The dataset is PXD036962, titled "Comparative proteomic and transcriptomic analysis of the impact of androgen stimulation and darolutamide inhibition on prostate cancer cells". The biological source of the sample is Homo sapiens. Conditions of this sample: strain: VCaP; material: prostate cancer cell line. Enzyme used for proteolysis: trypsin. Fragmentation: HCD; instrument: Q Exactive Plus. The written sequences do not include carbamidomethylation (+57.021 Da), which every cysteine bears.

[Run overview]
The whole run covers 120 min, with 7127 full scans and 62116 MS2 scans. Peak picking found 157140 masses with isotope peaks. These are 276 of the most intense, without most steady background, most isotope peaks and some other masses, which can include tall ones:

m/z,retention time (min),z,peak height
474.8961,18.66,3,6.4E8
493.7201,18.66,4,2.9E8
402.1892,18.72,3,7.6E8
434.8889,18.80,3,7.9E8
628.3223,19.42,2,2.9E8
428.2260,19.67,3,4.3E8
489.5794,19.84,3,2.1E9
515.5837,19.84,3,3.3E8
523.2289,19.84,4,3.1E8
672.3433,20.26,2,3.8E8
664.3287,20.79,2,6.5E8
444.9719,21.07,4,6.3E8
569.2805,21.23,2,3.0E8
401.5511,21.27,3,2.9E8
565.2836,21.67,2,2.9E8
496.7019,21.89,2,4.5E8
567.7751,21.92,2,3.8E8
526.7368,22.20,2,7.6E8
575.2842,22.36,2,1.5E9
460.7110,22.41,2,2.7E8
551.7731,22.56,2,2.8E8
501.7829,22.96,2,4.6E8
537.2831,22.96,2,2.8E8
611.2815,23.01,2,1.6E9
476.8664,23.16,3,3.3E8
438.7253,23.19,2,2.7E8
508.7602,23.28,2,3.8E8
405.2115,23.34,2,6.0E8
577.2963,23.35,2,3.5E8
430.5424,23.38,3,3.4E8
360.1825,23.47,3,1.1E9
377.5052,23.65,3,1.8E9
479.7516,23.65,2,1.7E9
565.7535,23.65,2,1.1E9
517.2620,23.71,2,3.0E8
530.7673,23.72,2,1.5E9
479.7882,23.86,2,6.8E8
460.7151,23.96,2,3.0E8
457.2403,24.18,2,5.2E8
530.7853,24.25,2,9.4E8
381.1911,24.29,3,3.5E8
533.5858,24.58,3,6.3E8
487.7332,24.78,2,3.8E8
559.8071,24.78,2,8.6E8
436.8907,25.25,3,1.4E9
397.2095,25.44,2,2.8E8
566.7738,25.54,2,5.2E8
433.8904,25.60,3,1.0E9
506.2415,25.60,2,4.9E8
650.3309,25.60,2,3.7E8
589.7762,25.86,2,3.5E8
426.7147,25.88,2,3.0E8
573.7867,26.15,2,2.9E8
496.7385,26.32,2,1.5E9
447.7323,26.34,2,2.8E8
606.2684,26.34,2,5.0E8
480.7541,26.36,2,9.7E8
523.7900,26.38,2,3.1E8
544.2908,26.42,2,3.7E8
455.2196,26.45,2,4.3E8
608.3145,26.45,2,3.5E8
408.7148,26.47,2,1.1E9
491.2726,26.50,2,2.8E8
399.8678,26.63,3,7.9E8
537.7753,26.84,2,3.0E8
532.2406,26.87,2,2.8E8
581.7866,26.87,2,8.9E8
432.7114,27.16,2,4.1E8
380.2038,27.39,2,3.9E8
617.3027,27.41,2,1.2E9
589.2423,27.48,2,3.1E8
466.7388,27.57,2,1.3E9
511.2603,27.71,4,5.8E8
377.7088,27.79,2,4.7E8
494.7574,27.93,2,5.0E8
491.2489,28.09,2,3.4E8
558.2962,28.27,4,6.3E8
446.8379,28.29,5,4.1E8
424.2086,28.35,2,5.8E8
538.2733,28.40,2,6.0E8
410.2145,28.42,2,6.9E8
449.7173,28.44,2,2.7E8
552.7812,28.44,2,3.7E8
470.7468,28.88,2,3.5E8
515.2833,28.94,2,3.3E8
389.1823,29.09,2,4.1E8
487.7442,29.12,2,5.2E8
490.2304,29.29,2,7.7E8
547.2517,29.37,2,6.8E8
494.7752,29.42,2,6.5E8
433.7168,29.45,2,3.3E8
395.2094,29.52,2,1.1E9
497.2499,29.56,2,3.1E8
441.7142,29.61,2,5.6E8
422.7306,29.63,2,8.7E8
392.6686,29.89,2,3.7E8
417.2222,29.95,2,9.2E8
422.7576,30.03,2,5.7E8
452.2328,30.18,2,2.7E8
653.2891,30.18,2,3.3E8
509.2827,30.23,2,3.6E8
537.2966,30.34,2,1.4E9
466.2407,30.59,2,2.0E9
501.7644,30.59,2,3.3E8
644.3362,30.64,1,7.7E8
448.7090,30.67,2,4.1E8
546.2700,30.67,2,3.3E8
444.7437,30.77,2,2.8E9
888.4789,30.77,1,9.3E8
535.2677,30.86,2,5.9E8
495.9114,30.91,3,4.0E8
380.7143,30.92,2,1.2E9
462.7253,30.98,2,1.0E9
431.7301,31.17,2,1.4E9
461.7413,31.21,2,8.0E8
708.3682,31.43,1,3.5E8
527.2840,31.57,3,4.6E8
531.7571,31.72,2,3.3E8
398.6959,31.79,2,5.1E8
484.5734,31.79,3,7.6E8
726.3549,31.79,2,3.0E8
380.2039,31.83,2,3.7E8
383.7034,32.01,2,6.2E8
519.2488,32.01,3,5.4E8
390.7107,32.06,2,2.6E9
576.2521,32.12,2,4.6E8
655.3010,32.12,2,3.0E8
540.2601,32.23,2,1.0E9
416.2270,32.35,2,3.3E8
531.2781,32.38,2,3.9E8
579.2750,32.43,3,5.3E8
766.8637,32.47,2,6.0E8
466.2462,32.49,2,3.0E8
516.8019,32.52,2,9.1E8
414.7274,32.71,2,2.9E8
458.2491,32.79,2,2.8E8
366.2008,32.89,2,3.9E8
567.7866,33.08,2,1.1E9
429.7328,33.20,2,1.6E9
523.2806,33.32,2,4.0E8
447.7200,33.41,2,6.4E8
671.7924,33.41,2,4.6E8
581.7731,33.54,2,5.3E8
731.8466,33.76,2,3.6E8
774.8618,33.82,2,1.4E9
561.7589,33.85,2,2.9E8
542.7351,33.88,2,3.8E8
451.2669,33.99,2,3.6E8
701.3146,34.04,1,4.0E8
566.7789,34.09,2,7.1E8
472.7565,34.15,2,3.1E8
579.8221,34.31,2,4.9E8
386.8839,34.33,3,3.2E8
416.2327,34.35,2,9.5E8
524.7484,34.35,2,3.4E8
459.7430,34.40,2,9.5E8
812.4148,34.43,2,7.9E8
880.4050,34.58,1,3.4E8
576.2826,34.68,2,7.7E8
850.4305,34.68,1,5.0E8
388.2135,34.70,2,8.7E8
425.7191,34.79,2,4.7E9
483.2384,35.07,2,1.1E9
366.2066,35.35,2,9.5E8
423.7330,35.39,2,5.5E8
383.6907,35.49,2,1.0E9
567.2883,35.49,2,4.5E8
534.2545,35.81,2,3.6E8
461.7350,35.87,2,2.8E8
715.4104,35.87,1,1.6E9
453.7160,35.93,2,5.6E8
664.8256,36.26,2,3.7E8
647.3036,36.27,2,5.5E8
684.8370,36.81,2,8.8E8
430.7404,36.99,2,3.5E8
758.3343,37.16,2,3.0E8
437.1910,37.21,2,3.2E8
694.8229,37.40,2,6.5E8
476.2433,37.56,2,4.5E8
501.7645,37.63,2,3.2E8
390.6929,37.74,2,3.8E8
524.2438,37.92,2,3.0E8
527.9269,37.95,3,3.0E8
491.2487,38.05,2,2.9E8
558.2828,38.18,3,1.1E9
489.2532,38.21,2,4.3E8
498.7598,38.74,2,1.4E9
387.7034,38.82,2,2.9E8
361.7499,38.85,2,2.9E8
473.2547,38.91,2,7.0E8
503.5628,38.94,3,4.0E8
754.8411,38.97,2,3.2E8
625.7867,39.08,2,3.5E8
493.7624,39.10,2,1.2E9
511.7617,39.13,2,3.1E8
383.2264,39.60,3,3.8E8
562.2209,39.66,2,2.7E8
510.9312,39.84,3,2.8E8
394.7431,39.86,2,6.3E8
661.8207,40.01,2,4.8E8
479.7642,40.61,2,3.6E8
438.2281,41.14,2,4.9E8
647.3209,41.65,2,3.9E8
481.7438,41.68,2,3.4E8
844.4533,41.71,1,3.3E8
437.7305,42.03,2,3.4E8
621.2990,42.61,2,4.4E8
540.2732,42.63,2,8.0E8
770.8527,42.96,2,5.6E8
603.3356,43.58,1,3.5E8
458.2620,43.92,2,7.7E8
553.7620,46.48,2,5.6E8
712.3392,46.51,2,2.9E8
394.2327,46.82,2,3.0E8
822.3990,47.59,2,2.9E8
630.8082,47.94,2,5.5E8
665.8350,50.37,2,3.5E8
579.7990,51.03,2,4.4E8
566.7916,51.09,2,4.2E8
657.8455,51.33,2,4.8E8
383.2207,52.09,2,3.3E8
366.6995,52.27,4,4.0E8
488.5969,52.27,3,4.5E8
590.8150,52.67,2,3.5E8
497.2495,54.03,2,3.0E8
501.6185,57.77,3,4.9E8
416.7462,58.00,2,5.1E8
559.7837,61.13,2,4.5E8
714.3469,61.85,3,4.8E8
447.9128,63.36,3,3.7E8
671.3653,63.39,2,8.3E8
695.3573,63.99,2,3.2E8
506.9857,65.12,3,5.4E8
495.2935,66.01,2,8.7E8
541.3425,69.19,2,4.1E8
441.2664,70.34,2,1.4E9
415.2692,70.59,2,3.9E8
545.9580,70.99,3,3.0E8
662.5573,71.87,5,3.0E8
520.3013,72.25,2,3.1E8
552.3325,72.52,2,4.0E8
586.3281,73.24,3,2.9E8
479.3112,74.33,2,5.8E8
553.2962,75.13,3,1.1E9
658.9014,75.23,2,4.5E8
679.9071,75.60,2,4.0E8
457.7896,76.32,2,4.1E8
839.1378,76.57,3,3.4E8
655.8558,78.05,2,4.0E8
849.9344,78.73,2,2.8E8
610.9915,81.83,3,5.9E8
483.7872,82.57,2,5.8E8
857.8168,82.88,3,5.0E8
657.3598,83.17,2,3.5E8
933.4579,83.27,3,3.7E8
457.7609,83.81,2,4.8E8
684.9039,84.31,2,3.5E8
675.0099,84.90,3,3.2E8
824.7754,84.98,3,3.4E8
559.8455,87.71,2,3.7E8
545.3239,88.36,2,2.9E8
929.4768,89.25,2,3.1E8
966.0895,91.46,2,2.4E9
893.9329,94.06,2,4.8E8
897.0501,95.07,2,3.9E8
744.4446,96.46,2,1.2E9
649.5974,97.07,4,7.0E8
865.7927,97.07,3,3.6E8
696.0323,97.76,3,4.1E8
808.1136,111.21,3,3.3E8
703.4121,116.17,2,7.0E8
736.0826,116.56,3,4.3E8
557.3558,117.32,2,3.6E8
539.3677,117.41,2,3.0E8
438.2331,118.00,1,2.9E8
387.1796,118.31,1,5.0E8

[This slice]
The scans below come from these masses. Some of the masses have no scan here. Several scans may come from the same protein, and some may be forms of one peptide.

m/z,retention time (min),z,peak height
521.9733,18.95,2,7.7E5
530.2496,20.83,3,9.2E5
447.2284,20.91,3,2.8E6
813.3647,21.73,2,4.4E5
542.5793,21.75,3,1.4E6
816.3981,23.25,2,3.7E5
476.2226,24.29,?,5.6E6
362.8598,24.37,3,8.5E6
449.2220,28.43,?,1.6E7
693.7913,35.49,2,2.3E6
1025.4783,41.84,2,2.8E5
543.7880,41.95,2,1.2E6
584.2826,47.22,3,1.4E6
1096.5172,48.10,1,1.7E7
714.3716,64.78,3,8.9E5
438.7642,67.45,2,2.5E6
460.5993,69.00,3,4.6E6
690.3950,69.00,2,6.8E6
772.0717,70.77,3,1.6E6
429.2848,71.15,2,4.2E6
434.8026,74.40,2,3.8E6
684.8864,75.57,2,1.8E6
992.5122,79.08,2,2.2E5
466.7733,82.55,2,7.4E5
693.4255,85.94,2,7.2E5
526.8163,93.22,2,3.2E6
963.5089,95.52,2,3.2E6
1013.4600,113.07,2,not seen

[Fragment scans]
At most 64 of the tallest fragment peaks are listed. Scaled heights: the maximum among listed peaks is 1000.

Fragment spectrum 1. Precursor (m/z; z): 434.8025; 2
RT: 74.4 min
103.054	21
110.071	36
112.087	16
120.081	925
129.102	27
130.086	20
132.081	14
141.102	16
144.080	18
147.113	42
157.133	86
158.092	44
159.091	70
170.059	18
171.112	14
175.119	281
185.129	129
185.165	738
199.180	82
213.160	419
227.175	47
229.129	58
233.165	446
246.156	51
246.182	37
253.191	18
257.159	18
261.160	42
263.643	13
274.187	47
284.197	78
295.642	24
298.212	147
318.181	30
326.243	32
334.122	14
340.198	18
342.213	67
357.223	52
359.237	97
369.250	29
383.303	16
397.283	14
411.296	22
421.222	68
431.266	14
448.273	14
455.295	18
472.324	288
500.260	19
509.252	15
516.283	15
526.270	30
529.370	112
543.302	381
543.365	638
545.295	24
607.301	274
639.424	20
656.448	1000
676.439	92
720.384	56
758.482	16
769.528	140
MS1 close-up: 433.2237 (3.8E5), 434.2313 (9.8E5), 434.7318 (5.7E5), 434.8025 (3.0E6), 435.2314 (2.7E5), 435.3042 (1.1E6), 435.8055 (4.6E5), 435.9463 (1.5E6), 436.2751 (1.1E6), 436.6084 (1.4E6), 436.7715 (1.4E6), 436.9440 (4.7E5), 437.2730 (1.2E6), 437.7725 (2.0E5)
Shortlist:
1. VLIALLAR (prob. 0.99)
Fragment matches:
y1 175.12
y2 246.16
y3 359.24
y4 472.32
y5 543.37
y6 656.45
y7 769.53
b2 213.16
b3 326.24
b4 397.28
y1-17 158.09
y2-17 229.13
y3-17 342.21
y4-17 455.30
y6-17 639.42
a2 185.17
int(IA-28) 157.13
int(IA) 185.13
int(LI-28) 199.18
int(LI) 227.18
int(LIA) 298.21
int(ALLA) 369.25
int(LIAL) 411.30
imm(R-17) 112.09

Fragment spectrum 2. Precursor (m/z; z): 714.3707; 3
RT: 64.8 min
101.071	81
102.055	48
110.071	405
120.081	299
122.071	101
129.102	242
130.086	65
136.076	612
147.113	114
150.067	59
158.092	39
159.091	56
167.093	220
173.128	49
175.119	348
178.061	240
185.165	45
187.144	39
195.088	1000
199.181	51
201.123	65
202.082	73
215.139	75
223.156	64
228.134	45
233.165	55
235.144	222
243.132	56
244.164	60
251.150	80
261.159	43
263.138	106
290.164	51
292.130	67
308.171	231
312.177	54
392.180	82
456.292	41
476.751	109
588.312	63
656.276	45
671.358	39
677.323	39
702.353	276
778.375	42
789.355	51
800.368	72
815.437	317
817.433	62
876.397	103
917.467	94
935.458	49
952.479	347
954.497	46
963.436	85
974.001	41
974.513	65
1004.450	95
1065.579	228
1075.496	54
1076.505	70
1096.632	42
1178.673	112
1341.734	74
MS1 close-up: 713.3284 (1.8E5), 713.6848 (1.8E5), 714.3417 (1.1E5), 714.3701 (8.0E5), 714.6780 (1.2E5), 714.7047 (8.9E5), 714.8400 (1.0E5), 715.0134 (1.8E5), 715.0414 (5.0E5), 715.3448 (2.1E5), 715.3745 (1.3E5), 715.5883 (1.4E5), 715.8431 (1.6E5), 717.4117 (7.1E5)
Shortlist:
1. GHLSNYQYLLHLNNLADR (prob. 0.99)
Fragment matches:
y1 175.12
y5 588.31
y6 702.35
y7 815.44
y8(2+) 476.75
y9 1065.58
y10 1178.67
y11 1341.73
y15(2+) 917.47
y16(2+) 974.00
b2 195.09
b3 308.17
b7 800.37
b8 963.44
b9 1076.51
y1-17 158.09
b3-18 290.16
a2 167.09
int(LS-28) 173.13
int(LS) 201.12
int(SN) 202.08
int(HL-28) 223.16
int(LN) 228.13
int(HL) 251.15
int(YQ) 292.13
imm(Q) 101.07
imm(H) 110.07
imm(Y) 136.08

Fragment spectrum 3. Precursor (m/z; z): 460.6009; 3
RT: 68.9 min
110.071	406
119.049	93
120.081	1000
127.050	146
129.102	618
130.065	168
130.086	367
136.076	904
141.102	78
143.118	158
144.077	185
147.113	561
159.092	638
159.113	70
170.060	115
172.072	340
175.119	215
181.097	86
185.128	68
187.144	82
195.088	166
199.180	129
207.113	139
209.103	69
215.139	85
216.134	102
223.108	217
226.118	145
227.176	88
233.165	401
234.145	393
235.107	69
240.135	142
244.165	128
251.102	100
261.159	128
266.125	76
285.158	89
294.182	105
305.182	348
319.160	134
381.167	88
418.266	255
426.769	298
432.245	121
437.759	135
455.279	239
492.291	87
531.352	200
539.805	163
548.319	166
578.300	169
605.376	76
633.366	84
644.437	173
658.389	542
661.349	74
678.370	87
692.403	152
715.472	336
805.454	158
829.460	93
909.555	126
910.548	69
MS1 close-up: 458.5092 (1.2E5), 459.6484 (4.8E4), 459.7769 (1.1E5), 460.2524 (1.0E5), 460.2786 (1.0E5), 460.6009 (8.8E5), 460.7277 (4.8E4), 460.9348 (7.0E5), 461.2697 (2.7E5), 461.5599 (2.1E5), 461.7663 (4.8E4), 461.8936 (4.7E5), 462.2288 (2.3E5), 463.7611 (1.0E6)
Shortlist:
1. NGLWGHALLLASK (prob. 0.99)
Fragment matches:
y1 147.11
y2 234.15
y3 305.18
y4 418.27
y5 531.35
y6 644.44
y7 715.47
y8(2+) 426.77
y9 909.56
y9(2+) 455.28
y10(2+) 548.32
y12(2+) 633.37
b2 172.07
b3 285.16
y1-18 129.10
y1-17 130.09
y2-18 216.13
y10-17(2+) 539.81
a2 144.08
int(AL) 185.13
int(GH) 195.09
int(LL-28) 199.18
int(HA) 209.10
int(LL) 227.18
int(GHA) 266.13
int(WGH) 381.17
imm(H) 110.07
imm(W) 159.09

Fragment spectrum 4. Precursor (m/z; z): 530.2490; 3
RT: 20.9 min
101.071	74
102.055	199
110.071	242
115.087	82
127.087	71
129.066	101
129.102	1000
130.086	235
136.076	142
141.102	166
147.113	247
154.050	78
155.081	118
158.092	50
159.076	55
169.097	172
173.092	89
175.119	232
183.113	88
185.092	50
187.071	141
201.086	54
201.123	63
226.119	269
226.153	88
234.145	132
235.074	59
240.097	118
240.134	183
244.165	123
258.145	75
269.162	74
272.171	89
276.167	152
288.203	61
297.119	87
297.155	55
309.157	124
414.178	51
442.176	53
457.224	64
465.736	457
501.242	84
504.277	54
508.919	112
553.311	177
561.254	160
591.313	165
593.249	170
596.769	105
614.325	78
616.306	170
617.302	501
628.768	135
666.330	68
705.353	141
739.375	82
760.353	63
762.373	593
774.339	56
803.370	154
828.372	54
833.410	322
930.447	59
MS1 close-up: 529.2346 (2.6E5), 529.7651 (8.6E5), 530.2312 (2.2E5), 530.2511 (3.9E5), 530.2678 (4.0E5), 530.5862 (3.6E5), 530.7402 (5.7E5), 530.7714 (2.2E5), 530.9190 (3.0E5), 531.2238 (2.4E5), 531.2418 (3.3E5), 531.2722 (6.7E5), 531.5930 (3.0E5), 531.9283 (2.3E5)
Shortlist:
1. RQDTLM(ox)GHDDAVSK (prob. 0.90)
Fragment matches:
y1 147.11
y2 234.15
b4 501.24
b5 614.33
b10(2+) 593.25
b11(2+) 628.77
y1-18 129.10
y1-17 130.09
prec-64(3+) 508.92
imm(Q) 101.07
imm(H) 110.07

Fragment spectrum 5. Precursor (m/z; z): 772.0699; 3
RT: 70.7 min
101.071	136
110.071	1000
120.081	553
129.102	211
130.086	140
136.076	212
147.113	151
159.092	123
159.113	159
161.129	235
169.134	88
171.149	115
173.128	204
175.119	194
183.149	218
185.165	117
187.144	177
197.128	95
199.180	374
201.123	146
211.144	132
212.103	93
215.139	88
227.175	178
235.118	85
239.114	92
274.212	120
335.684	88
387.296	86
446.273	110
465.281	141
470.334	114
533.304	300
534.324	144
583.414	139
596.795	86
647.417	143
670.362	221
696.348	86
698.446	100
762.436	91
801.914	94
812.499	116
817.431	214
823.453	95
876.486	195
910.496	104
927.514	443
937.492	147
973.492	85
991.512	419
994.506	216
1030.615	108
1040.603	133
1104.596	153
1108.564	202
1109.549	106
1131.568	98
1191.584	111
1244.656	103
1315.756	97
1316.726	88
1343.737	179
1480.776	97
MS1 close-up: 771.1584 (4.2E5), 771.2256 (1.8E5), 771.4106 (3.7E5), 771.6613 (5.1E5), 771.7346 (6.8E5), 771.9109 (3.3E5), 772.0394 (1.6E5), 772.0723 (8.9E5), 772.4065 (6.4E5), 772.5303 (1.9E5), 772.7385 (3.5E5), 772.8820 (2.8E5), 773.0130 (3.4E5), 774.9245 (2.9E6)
Shortlist:
1. RSVHSEHSARSLHSAHSLASR isolated at M+2 (prob. 0.75)
2. another sequence or form (prob. 0.25)
Fragment matches:
y1 175.12
y4 446.27
y5 533.30
y6 670.36
y6(2+) 335.68
b6 696.35
imm(H) 110.07

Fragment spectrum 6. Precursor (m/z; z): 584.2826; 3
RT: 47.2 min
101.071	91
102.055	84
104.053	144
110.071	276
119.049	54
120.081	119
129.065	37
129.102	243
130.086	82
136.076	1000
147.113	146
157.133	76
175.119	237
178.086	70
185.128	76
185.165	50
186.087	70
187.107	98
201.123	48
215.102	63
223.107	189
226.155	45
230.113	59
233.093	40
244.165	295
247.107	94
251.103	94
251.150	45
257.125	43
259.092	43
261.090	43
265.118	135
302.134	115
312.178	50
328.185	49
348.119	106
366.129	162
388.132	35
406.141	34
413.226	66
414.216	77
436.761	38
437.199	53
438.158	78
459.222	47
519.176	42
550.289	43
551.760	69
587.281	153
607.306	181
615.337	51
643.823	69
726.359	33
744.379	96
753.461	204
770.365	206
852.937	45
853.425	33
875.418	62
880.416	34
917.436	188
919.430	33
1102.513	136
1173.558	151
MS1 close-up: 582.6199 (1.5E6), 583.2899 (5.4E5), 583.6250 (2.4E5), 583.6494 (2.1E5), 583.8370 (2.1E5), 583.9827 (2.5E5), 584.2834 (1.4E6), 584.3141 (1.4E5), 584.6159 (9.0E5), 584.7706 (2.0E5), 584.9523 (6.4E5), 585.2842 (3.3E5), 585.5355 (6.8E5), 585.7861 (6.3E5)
Shortlist:
1. YSDVIAGQFYGHTHR (prob. 0.99)
Fragment matches:
y1 175.12
y2 312.18
y3 413.23
y4 550.29
y5 607.31
y6 770.37
y7 917.44
y7(2+) 459.22
y9 1102.51
y9(2+) 551.76
y10 1173.56
y10(2+) 587.28
y11(2+) 643.82
b2 251.10
b3 366.13
b2-18 233.09
b3-18 348.12
a2 223.11
int(AG) 129.07
int(IA-28) 157.13
int(IA) 185.13
int(GQ) 186.09
int(DV-28) 187.11
int(DV) 215.10
int(AGQ) 257.13
int(SDV) 302.13
int(DVI) 328.19
imm(Q) 101.07
imm(H) 110.07
imm(F) 120.08
imm(Y) 136.08

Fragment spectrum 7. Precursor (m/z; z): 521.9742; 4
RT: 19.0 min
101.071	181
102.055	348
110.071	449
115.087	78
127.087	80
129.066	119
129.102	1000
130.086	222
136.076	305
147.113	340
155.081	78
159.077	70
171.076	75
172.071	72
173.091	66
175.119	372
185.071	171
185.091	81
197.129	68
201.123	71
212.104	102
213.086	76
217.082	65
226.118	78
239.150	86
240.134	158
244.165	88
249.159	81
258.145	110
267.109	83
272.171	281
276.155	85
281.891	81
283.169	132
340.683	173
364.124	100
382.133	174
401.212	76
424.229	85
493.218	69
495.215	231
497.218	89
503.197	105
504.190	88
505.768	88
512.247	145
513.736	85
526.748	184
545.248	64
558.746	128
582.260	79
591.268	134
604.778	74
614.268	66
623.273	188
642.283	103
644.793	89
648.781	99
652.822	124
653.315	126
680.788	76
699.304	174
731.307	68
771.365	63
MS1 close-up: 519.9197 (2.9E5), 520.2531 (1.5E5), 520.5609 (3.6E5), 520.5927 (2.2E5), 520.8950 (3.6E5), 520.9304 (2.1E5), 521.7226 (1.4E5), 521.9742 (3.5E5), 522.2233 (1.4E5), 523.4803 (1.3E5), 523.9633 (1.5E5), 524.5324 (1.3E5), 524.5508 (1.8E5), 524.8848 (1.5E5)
Shortlist:
1. HEDLQTDESSM(ox)DDRHPR isolated at M+1 (prob. 0.95)
Fragment matches:
y1 175.12
y2 272.17
y4(2+) 283.17
y5(2+) 340.68
y9(2+) 558.75
y11(2+) 680.79
y12(2+) 731.31
b2 267.11
b3 382.13
b4 495.22
b5 623.27
y9-64(2+) 526.75
y10-18(2+) 614.27
y11-64(2+) 648.78
y12-64(2+) 699.30
b3-18 364.12
imm(Q) 101.07
imm(E) 102.06
imm(H) 110.07

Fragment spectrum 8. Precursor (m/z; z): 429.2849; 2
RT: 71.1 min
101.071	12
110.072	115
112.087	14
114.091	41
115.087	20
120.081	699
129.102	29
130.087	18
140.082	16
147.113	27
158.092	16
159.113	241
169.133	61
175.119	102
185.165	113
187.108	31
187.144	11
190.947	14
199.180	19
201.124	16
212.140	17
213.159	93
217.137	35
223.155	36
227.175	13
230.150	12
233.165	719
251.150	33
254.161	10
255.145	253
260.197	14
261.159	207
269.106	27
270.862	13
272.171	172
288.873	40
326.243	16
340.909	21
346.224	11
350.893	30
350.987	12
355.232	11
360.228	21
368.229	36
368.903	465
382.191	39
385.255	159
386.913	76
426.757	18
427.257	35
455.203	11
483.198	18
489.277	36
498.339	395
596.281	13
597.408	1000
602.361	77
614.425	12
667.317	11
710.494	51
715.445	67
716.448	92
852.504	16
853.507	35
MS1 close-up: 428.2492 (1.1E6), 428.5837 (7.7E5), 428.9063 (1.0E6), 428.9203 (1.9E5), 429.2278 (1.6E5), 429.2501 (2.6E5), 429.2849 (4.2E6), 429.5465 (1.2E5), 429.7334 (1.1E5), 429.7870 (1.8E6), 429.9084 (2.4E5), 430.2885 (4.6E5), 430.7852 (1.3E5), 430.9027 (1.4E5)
Shortlist:
1. FIVIIPR (prob. 0.99)
Fragment matches:
y1 175.12
y2 272.17
y3 385.26
y4 498.34
y5 597.41
y6 710.49
b2 261.16
b3 360.23
y1-17 158.09
y2-18 254.16
y2-17 255.15
y3-17 368.23
a2 233.17
int(IV-28) 185.17
int(II-28) 199.18
int(IV) 213.16
int(II) 227.18
int(IVI) 326.24
imm(R-17) 112.09
imm(F) 120.08
Likely also present: SVIMHLLSQVR [z=3] - b2 187.11, y4 489.28, y5 602.36, y6 715.45, y7 852.50

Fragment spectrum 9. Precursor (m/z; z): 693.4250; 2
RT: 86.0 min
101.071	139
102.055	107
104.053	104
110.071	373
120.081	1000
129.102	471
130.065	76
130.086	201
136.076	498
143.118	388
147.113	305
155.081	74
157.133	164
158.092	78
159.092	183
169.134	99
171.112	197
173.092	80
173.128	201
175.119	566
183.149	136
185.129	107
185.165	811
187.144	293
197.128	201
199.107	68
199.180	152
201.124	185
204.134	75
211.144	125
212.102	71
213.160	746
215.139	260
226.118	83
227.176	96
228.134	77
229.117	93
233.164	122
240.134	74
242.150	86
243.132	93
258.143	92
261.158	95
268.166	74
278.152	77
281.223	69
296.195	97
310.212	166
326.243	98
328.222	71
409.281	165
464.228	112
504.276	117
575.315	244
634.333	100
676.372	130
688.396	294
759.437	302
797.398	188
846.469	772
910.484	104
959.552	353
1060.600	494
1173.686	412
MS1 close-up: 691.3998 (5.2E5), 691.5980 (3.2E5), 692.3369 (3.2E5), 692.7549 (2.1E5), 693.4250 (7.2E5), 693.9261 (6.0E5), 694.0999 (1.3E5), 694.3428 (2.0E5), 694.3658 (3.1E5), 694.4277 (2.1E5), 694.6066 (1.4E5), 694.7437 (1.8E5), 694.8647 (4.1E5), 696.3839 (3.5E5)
Shortlist:
1. VILTLSAIATLDR (prob. 0.99)
Fragment matches:
y1 175.12
y4 504.28
y5 575.32
y6 688.40
y7 759.44
y8 846.47
y9 959.55
y10 1060.60
y11 1173.69
b2 213.16
b3 326.24
y1-17 158.09
b4-18 409.28
a2 185.17
int(ILT-18) 310.21
int(ILT) 328.22

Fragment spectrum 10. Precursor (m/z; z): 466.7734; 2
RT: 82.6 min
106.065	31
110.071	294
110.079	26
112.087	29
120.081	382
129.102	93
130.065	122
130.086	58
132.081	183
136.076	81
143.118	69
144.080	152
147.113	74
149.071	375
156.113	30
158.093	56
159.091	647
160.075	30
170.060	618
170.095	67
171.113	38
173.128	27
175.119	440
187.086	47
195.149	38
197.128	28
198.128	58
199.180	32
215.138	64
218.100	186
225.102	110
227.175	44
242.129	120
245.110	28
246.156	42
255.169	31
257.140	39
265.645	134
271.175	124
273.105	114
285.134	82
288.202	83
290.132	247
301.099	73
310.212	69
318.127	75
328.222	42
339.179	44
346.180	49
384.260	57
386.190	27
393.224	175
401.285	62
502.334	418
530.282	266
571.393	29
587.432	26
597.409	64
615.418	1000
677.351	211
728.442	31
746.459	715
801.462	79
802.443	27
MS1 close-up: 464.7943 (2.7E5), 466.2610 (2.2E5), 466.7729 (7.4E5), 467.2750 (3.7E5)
Shortlist:
1. WMLTLLR (prob. 0.99)
Fragment matches:
y1 175.12
y2 288.20
y3 401.29
y4 502.33
y5 615.42
y6 746.46
b2 318.13
y1-17 158.09
y2-17 271.18
y3-17 384.26
y5-18 597.41
y6-18 728.44
a2 290.13
int(LT-18) 197.13
int(LL-28) 199.18
int(LT) 215.14
int(LL) 227.18
int(LTL-18) 310.21
int(LTL) 328.22
int(MLT) 346.18
imm(R-17) 112.09
imm(W) 159.09

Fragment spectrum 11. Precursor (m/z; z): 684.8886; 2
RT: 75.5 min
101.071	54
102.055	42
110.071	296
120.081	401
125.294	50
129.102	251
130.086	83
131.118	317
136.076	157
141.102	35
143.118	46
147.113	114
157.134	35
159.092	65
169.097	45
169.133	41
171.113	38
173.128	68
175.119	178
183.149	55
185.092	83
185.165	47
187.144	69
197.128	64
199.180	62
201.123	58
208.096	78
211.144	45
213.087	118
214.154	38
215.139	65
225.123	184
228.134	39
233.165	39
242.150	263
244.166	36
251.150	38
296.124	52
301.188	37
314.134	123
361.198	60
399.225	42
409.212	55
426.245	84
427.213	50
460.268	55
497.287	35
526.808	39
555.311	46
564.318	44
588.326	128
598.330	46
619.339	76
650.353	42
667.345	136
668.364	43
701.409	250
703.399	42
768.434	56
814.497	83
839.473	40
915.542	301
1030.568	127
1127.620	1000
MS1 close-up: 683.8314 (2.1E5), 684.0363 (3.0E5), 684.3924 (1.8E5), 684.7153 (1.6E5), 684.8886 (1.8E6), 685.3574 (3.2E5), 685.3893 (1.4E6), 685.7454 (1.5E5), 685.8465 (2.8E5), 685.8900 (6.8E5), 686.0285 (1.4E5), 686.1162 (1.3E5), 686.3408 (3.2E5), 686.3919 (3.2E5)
Shortlist:
1. IQPDTIIQVWR (prob. 0.99)
Fragment matches:
y1 175.12
y2 361.20
y3 460.27
y4 588.33
y5 701.41
y6 814.50
y7 915.54
y8 1030.57
y9 1127.62
y9(2+) 564.32
b2 242.15
b6 668.36
y9-18(2+) 555.31
y10-18(2+) 619.34
b2-17 225.12
b6-18 650.35
a2 214.15
int(PD-28) 185.09
int(TI-28) 187.14
int(TI-18) 197.13
int(PD) 213.09
int(TI) 215.14
int(QV) 228.13
int(PDT-18) 296.12
int(PDT) 314.13
imm(Q) 101.07
imm(W) 159.09

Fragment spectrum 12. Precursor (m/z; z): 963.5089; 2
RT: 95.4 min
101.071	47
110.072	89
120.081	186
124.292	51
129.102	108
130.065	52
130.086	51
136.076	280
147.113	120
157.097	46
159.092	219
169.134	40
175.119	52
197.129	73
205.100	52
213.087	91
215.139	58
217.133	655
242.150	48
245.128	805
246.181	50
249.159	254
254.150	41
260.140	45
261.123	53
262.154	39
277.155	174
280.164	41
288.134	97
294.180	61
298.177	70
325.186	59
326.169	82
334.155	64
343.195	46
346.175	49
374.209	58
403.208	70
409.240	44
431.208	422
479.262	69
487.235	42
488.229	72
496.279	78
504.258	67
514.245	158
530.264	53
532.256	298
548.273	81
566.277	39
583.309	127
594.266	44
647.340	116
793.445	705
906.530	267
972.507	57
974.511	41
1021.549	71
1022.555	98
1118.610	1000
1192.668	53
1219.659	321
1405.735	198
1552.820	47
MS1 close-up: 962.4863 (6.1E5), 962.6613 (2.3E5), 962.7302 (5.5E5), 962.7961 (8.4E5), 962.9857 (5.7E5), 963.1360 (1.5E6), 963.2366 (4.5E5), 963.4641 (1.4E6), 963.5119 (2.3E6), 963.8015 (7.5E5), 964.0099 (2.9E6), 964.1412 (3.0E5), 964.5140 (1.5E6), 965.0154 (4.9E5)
Shortlist:
1. IYPFWTPDIPLSSYVK (prob. 0.99)
Fragment matches:
y1 147.11
y2 246.18
y4 496.28
y5 583.31
y7 793.45
y8 906.53
y9 1021.55
y10 1118.61
y11 1219.66
y12 1405.74
b2 277.16
b3 374.21
y1-18 129.10
y1-17 130.09
y5-17 566.28
a2 249.16
int(PD) 213.09
int(PF-28) 217.13
int(PF) 245.13
int(WT-28) 260.14
int(YP) 261.12
int(PLS-18) 280.16
int(WT) 288.13
int(PLS) 298.18
int(PDI) 326.17
int(FW) 334.16
int(PFW) 431.21
int(PFWT) 532.26
int(PLSSY) 548.27
int(PLSSYV) 647.34
imm(F) 120.08
imm(Y) 136.08
imm(W) 159.09

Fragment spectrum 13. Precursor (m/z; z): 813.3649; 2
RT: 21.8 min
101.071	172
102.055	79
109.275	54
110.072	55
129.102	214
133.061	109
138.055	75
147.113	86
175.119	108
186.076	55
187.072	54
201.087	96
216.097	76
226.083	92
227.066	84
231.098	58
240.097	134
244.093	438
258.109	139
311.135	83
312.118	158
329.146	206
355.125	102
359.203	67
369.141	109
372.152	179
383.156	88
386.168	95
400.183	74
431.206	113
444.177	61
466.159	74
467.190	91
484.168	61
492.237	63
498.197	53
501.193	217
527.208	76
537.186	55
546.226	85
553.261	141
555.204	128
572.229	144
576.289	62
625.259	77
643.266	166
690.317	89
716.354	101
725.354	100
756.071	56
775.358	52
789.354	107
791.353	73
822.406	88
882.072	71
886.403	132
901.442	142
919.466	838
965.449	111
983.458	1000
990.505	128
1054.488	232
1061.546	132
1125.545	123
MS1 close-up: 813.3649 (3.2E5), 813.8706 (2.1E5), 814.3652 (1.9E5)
Shortlist:
1. DQQEAAPPGSVDHM(ox)K (prob. 0.99)
Fragment matches:
y1 147.11
y3 431.21
y4 546.23
y7 789.35
y8 886.40
y9 983.46
y9(2+) 492.24
y10 1054.49
y11 1125.55
b2 244.09
b3 372.15
b4 501.19
b5 572.23
b6 643.27
y1-18 129.10
y7-64 725.35
y8-64 822.41
y9-64 919.47
y9-18 965.45
b2-18 226.08
b2-17 227.07
b3-17 355.13
b4-17 484.17
b5-17 555.20
b6-18 625.26
a2 216.10
int(EA) 201.09
int(QE-18) 240.10
int(QE) 258.11
int(QEA-18) 311.14
int(QEA) 329.15
int(QQE) 386.17
int(QEAA) 400.18
int(PPGSVD) 553.26
imm(Q) 101.07
imm(E) 102.06
imm(H) 110.07

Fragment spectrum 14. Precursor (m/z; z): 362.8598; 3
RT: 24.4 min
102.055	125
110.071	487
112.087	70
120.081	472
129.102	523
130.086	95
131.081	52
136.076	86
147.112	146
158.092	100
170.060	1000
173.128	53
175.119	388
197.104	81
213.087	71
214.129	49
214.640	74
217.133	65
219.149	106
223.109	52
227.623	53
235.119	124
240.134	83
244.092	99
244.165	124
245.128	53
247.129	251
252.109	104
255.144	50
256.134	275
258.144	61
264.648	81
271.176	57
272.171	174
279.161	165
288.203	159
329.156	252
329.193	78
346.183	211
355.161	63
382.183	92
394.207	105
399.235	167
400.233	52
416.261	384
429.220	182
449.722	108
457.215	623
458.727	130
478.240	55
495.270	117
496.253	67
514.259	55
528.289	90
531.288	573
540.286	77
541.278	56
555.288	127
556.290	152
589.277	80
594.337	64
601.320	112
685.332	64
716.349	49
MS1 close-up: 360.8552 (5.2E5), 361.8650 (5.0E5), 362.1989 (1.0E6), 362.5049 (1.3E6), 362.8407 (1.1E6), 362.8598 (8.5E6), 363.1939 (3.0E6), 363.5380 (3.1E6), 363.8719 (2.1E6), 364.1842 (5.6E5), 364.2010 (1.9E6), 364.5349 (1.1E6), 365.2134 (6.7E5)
Shortlist:
1. GRDQVDQLR (prob. 0.99)
Fragment matches:
y1 175.12
y2 288.20
y3 416.26
y4 531.29
b2 214.13
b3 329.16
b4 457.22
y1-17 158.09
y2-17 271.18
y3-17 399.24
y4-17 514.26
b2-17 197.10
a4 429.22
imm(R-17) 112.09

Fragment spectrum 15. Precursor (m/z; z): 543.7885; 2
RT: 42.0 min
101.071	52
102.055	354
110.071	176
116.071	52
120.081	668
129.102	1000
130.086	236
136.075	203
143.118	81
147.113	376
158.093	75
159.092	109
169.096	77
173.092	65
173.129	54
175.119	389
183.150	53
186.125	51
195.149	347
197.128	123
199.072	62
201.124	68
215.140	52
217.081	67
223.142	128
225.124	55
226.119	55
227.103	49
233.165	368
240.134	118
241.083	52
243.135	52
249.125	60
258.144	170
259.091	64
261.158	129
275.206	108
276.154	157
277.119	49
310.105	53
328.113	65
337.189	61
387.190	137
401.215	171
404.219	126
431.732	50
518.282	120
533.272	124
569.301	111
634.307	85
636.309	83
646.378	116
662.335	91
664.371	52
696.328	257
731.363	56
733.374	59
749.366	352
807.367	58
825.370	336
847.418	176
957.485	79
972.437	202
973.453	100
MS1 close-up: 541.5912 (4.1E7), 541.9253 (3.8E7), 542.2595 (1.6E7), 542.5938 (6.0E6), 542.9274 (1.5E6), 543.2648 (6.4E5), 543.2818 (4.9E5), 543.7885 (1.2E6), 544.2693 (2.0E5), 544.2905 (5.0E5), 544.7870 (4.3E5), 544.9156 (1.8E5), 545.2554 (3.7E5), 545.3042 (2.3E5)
Shortlist:
1. (pyro)-QSLEKLEEK (prob. 0.98)
Fragment matches:
y1 147.11
y2 276.15
y4 518.28
y5 646.38
b2 199.07
b5 569.30
y1-18 129.10
y1-17 130.09
y2-18 258.14
y3-18 387.19
b6-18 664.37
imm(Q) 101.07
imm(E) 102.06

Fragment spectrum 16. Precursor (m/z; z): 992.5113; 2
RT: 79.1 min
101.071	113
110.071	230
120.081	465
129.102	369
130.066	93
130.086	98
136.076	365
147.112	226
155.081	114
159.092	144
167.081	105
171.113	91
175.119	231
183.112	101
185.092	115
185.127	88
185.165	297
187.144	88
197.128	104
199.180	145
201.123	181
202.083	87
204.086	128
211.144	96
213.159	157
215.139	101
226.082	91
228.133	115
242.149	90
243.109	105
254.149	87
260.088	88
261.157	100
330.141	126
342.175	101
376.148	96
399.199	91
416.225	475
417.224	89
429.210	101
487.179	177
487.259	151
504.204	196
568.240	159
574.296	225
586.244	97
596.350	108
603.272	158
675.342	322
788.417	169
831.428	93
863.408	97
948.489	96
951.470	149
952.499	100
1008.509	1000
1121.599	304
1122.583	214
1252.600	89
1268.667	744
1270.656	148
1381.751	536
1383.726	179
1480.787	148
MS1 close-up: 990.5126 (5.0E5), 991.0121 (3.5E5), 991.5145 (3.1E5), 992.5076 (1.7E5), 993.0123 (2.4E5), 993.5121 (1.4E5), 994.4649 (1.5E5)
Shortlist:
1. SSSNQVIFLGYITSAPGSR (prob. 0.99)
Fragment matches:
y1 175.12
y4 416.23
y5 487.26
y6 574.30
y7 675.34
y8 788.42
y9 951.47
y10 1008.51
y11 1121.60
y12 1268.67
y13 1381.75
y14 1480.79
b4 376.15
b5 504.20
b6 603.27
y4-17 399.20
b5-17 487.18
b6-17 586.24
int(PG) 155.08
int(LG) 171.11
int(VI-28) 185.17
int(IT-28) 187.14
int(IT-18) 197.13
int(SN) 202.08
int(VI) 213.16
int(IT) 215.14
int(QV) 228.13
int(NQ) 243.11
int(SNQ) 330.14
int(NQV) 342.18
int(SNQV) 429.21
imm(Q) 101.07
imm(F) 120.08
imm(Y) 136.08

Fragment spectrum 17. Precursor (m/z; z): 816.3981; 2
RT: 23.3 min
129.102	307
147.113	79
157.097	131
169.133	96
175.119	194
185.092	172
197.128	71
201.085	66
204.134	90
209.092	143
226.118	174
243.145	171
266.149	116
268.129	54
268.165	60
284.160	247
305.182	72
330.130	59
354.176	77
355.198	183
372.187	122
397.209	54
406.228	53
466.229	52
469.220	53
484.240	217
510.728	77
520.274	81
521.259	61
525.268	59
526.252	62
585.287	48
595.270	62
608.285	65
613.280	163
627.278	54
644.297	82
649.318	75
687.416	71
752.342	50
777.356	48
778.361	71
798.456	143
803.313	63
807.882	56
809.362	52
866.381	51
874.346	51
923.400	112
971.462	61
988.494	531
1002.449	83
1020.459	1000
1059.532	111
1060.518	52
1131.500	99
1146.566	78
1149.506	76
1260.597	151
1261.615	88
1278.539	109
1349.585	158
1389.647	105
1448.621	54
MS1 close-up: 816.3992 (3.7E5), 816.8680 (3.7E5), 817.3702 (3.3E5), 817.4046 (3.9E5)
Shortlist:
1. NKENSAPLEENTTGK (prob. 0.99)
Fragment matches:
y1 147.11
y2 204.13
y3 305.18
y4 406.23
y5 520.27
y6 649.32
y7 778.36
y9 988.49
y10 1059.53
y11 1146.57
y12 1260.60
y13 1389.65
b2 243.15
b3 372.19
b6 644.30
y1-18 129.10
y9-17 971.46
y10-18(2+) 521.26
b2-17 226.12
b3-18 354.18
b6-17 627.28
prec-17(2+) 807.88
Likely also present: SPVAEEPGGGGSSSSEAK [z=2] - b2 185.09, b3 284.16, b4 355.20, b5 484.24, y6 608.29, b6 613.28, y8 752.34, y9 809.36, y10 866.38, y11 923.40, y12 1020.46, y13 1149.51, y14 1278.54, y15 1349.59

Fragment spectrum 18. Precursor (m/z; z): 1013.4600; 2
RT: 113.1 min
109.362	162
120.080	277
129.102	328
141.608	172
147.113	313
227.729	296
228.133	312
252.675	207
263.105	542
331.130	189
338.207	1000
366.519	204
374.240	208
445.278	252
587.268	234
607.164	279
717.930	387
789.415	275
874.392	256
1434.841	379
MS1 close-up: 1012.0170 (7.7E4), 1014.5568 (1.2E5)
Shortlist: unidentified

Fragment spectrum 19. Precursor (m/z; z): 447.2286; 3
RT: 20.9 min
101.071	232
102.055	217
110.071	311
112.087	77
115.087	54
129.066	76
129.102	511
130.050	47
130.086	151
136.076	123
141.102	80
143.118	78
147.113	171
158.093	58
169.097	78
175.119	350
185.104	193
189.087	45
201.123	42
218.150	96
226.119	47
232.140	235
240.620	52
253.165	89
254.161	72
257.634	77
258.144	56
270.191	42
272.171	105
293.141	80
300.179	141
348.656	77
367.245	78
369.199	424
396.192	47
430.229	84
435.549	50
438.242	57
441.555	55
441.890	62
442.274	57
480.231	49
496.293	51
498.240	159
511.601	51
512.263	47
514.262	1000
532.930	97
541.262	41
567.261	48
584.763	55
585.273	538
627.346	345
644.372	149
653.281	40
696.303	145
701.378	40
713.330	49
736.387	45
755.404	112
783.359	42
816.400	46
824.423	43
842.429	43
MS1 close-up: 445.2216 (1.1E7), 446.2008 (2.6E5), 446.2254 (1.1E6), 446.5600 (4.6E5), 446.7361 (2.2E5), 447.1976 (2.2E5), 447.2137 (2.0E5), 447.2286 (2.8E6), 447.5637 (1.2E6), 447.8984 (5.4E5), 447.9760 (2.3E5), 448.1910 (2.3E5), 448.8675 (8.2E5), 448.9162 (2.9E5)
Shortlist:
1. LREDLQSEHGR (prob. 0.99)
Fragment matches:
y1 175.12
y2 232.14
y3 369.20
y3(2+) 185.10
y4 498.24
y5 585.27
y5(2+) 293.14
y6 713.33
b2 270.19
b4 514.26
b4(2+) 257.63
b5 627.35
b6 755.40
b7 842.43
y1-17 158.09
y4-18 480.23
y4-18(2+) 240.62
y5-18 567.26
y6-17 696.30
y6-17(2+) 348.66
b2-17 253.17
b7-18 824.42
prec-17(3+) 441.56
imm(Q) 101.07
imm(E) 102.06
imm(H) 110.07
imm(R-17) 112.09
prec-17(3+) isotope 441.89

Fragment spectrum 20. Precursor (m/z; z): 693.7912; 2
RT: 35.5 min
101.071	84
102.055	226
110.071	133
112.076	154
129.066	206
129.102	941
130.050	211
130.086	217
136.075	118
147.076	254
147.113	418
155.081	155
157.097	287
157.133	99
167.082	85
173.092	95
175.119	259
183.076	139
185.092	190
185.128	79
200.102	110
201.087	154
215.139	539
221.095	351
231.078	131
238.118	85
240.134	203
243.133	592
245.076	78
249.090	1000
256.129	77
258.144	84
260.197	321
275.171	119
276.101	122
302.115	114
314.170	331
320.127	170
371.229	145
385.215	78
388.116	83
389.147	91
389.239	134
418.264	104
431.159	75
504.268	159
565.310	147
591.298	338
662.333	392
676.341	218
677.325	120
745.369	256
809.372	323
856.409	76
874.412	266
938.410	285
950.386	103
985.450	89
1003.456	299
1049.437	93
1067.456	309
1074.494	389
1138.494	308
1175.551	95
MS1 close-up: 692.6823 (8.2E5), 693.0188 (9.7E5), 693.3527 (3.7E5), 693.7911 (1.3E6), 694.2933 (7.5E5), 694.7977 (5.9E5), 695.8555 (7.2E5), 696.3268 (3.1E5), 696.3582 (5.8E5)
Shortlist:
1. M(ox)TAEEM(ox)ASDELK (prob. 0.99)
Fragment matches:
y1 147.11
y2 260.20
y3 389.24
y4 504.27
y5 591.30
y6 662.33
y7 809.37
y8 938.41
y9 1067.46
y10 1138.49
b2 249.09
b3 320.13
y1-18 129.10
y1-17 130.09
y3-18 371.23
y7-64 745.37
y8-64 874.41
y9-64 1003.46
y9-18 1049.44
y10-64 1074.49
b2-64 185.09
b2-18 231.08
b3-64 256.13
b3-18 302.12
b4-18 431.16
a2 221.10
imm(E) 102.06

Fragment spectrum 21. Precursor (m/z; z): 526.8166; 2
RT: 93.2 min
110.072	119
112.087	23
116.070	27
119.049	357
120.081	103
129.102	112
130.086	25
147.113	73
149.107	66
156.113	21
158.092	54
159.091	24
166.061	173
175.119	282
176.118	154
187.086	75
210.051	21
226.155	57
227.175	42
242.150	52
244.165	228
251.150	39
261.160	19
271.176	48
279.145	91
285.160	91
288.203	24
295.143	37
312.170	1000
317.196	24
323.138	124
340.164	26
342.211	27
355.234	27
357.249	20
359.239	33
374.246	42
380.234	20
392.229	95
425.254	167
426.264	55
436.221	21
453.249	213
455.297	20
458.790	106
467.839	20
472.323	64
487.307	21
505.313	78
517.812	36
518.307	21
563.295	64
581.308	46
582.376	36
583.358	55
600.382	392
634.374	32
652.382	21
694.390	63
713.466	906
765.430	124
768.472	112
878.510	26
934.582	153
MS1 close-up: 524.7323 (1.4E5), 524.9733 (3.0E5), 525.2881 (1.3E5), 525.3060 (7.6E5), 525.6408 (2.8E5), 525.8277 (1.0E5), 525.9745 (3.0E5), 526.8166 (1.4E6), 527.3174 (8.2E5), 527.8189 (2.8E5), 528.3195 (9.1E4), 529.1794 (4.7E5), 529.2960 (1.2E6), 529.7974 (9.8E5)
Shortlist:
1. (fo)-RTPTPLALR (prob. 0.25)
2. RTPT(fo)PLALR (prob. 0.05)
3. RT(fo)PTPLALR (prob. 0.05)
4. another sequence or form (prob. 0.65)
Fragment matches (top candidate):
y1 175.12
y2 288.20
y3 359.24
y4 472.32
b5 581.31
b6 694.39
b7 765.43
b8 878.51
y1-17 158.09
y2-17 271.18
y3-17 342.21
y4-17 455.30
b5-18 563.30
prec-18(2+) 517.81
prec-17(2+) 518.31
imm(R-17) 112.09

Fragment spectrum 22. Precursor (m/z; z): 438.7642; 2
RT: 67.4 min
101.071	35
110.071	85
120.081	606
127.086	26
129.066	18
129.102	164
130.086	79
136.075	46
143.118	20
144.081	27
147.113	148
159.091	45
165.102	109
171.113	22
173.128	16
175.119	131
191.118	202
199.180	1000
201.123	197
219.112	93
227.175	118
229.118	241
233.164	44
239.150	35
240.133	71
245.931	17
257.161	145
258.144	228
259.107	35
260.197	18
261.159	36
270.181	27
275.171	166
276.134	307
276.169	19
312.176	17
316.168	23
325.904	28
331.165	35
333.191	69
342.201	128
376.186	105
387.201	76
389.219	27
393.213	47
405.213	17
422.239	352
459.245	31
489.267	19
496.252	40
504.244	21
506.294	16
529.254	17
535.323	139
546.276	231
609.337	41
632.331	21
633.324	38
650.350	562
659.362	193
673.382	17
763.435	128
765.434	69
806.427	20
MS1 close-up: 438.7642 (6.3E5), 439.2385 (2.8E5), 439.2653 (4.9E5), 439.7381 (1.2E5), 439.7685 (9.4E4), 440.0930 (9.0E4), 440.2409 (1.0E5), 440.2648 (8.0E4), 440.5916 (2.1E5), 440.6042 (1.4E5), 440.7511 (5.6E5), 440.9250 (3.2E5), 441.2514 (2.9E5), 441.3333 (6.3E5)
Shortlist:
1. LIDIFQK (prob. 0.99)
Fragment matches:
y1 147.11
y2 275.17
y3 422.24
y4 535.32
y5 650.35
y6 763.44
b2 227.18
b3 342.20
y1-18 129.10
y1-17 130.09
y2-18 257.16
y2-17 258.14
y3-17 405.21
y5-17 633.32
a2 199.18
int(ID-28) 201.12
int(ID) 229.12
int(IF-28) 233.16
int(IF) 261.16
int(FQ) 276.13
int(DIF) 376.19
int(IFQ) 389.22
int(IDIF) 489.27
int(DIFQ) 504.24
imm(Q) 101.07
imm(F) 120.08

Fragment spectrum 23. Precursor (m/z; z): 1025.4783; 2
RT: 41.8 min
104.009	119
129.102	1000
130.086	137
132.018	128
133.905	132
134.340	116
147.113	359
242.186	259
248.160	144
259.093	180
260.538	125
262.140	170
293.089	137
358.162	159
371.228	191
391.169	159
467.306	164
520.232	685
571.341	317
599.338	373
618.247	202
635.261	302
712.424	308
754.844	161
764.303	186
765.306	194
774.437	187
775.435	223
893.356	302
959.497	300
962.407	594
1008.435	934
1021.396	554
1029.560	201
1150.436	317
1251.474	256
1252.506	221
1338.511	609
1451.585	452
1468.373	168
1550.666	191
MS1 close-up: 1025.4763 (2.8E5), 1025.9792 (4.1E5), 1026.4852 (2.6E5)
Shortlist:
1. KLEEVLSTEGAEEN(deam)GNSDK (prob. 0.99)
Fragment matches:
y1 147.11
y2 262.14
y5 520.23
y6 635.26
y7 764.30
y8 893.36
y10 1021.40
y11 1150.44
y12 1251.47
y13 1338.51
y14 1451.59
y15 1550.67
b2 242.19
b3 371.23
b5 599.34
b6 712.42
b9 1029.56
y1-18 129.10
y1-17 130.09
y6-17 618.25
a5 571.34
int(EE) 259.09
int(EEV) 358.16

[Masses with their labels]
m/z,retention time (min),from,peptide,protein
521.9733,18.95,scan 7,HEDLQTDESSM(ox)DDRHPR isolated at M+1,RANBP10
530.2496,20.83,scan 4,RQDTLM(ox)GHDDAVSK,NSMAF
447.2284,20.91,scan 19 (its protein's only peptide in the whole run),LREDLQSEHGR,PCNT (rests on one peptide)
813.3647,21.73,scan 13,DQQEAAPPGSVDHM(ox)K,CGN
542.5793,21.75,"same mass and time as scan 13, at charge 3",DQQEAAPPGSVDHM(ox)K,CGN
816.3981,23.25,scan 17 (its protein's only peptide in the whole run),NKENSAPLEENTTGK,ZNF131 (rests on one peptide)
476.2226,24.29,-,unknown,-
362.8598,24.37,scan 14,GRDQVDQLR,CGN
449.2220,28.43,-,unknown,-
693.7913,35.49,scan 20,M(ox)TAEEM(ox)ASDELK,TCEA1
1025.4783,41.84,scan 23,KLEEVLSTEGAEEN(deam)GNSDK,PPM1G
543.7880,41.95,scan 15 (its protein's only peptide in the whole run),(pyro)-QSLEKLEEK,CENPF (rests on one peptide)
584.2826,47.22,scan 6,YSDVIAGQFYGHTHR,SMPDL3A
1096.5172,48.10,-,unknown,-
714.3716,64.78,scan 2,GHLSNYQYLLHLNNLADR,NSMAF
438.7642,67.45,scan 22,LIDIFQK,SMPDL3A
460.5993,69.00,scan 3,NGLWGHALLLASK,SEC16A
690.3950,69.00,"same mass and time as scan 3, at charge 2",NGLWGHALLLASK,SEC16A
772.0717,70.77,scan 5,RSVHSEHSARSLHSAHSLASR isolated at M+2 (uncertain),"SEC16A, if the peptide is right"
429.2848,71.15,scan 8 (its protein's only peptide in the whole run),FIVIIPR,SMG5 (rests on one peptide)
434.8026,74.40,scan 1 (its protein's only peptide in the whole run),VLIALLAR,COLGALT1 (rests on one peptide)
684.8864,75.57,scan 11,IQPDTIIQVWR,HEXA
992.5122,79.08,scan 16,SSSNQVIFLGYITSAPGSR,CWH43
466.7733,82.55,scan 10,WMLTLLR,CWH43
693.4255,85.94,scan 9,VILTLSAIATLDR,CWH43
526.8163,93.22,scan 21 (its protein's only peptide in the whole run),(fo)-RTPTPLALR (only a guess),"ANK1, if the peptide is right (rests on one peptide)"
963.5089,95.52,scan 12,IYPFWTPDIPLSSYVK,TTC38
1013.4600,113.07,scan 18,unknown,-

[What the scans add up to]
- Scans 2 and 4: 2 peptides of Protein FAN (NSMAF, Q92636). These scans cover residues 308-325 and 706-719 of its 917 residues.
- Scans 6 and 22: 2 peptides of Cyclic GMP-AMP phosphodiesterase SMPDL3A (SMPDL3A, Q92484). These scans cover residues 275-296 of its 453 residues.
- Scans 9, 10 and 16: 3 peptides of PGAP2-interacting protein (CWH43, Q9H720). These scans cover residues 68-74, 155-167 and 571-589 of its 699 residues.
- Scans 13 and 14: 2 peptides of Cingulin (CGN, Q9P2M7). These scans cover residues 301-315 and 995-1003 of its 1203 residues.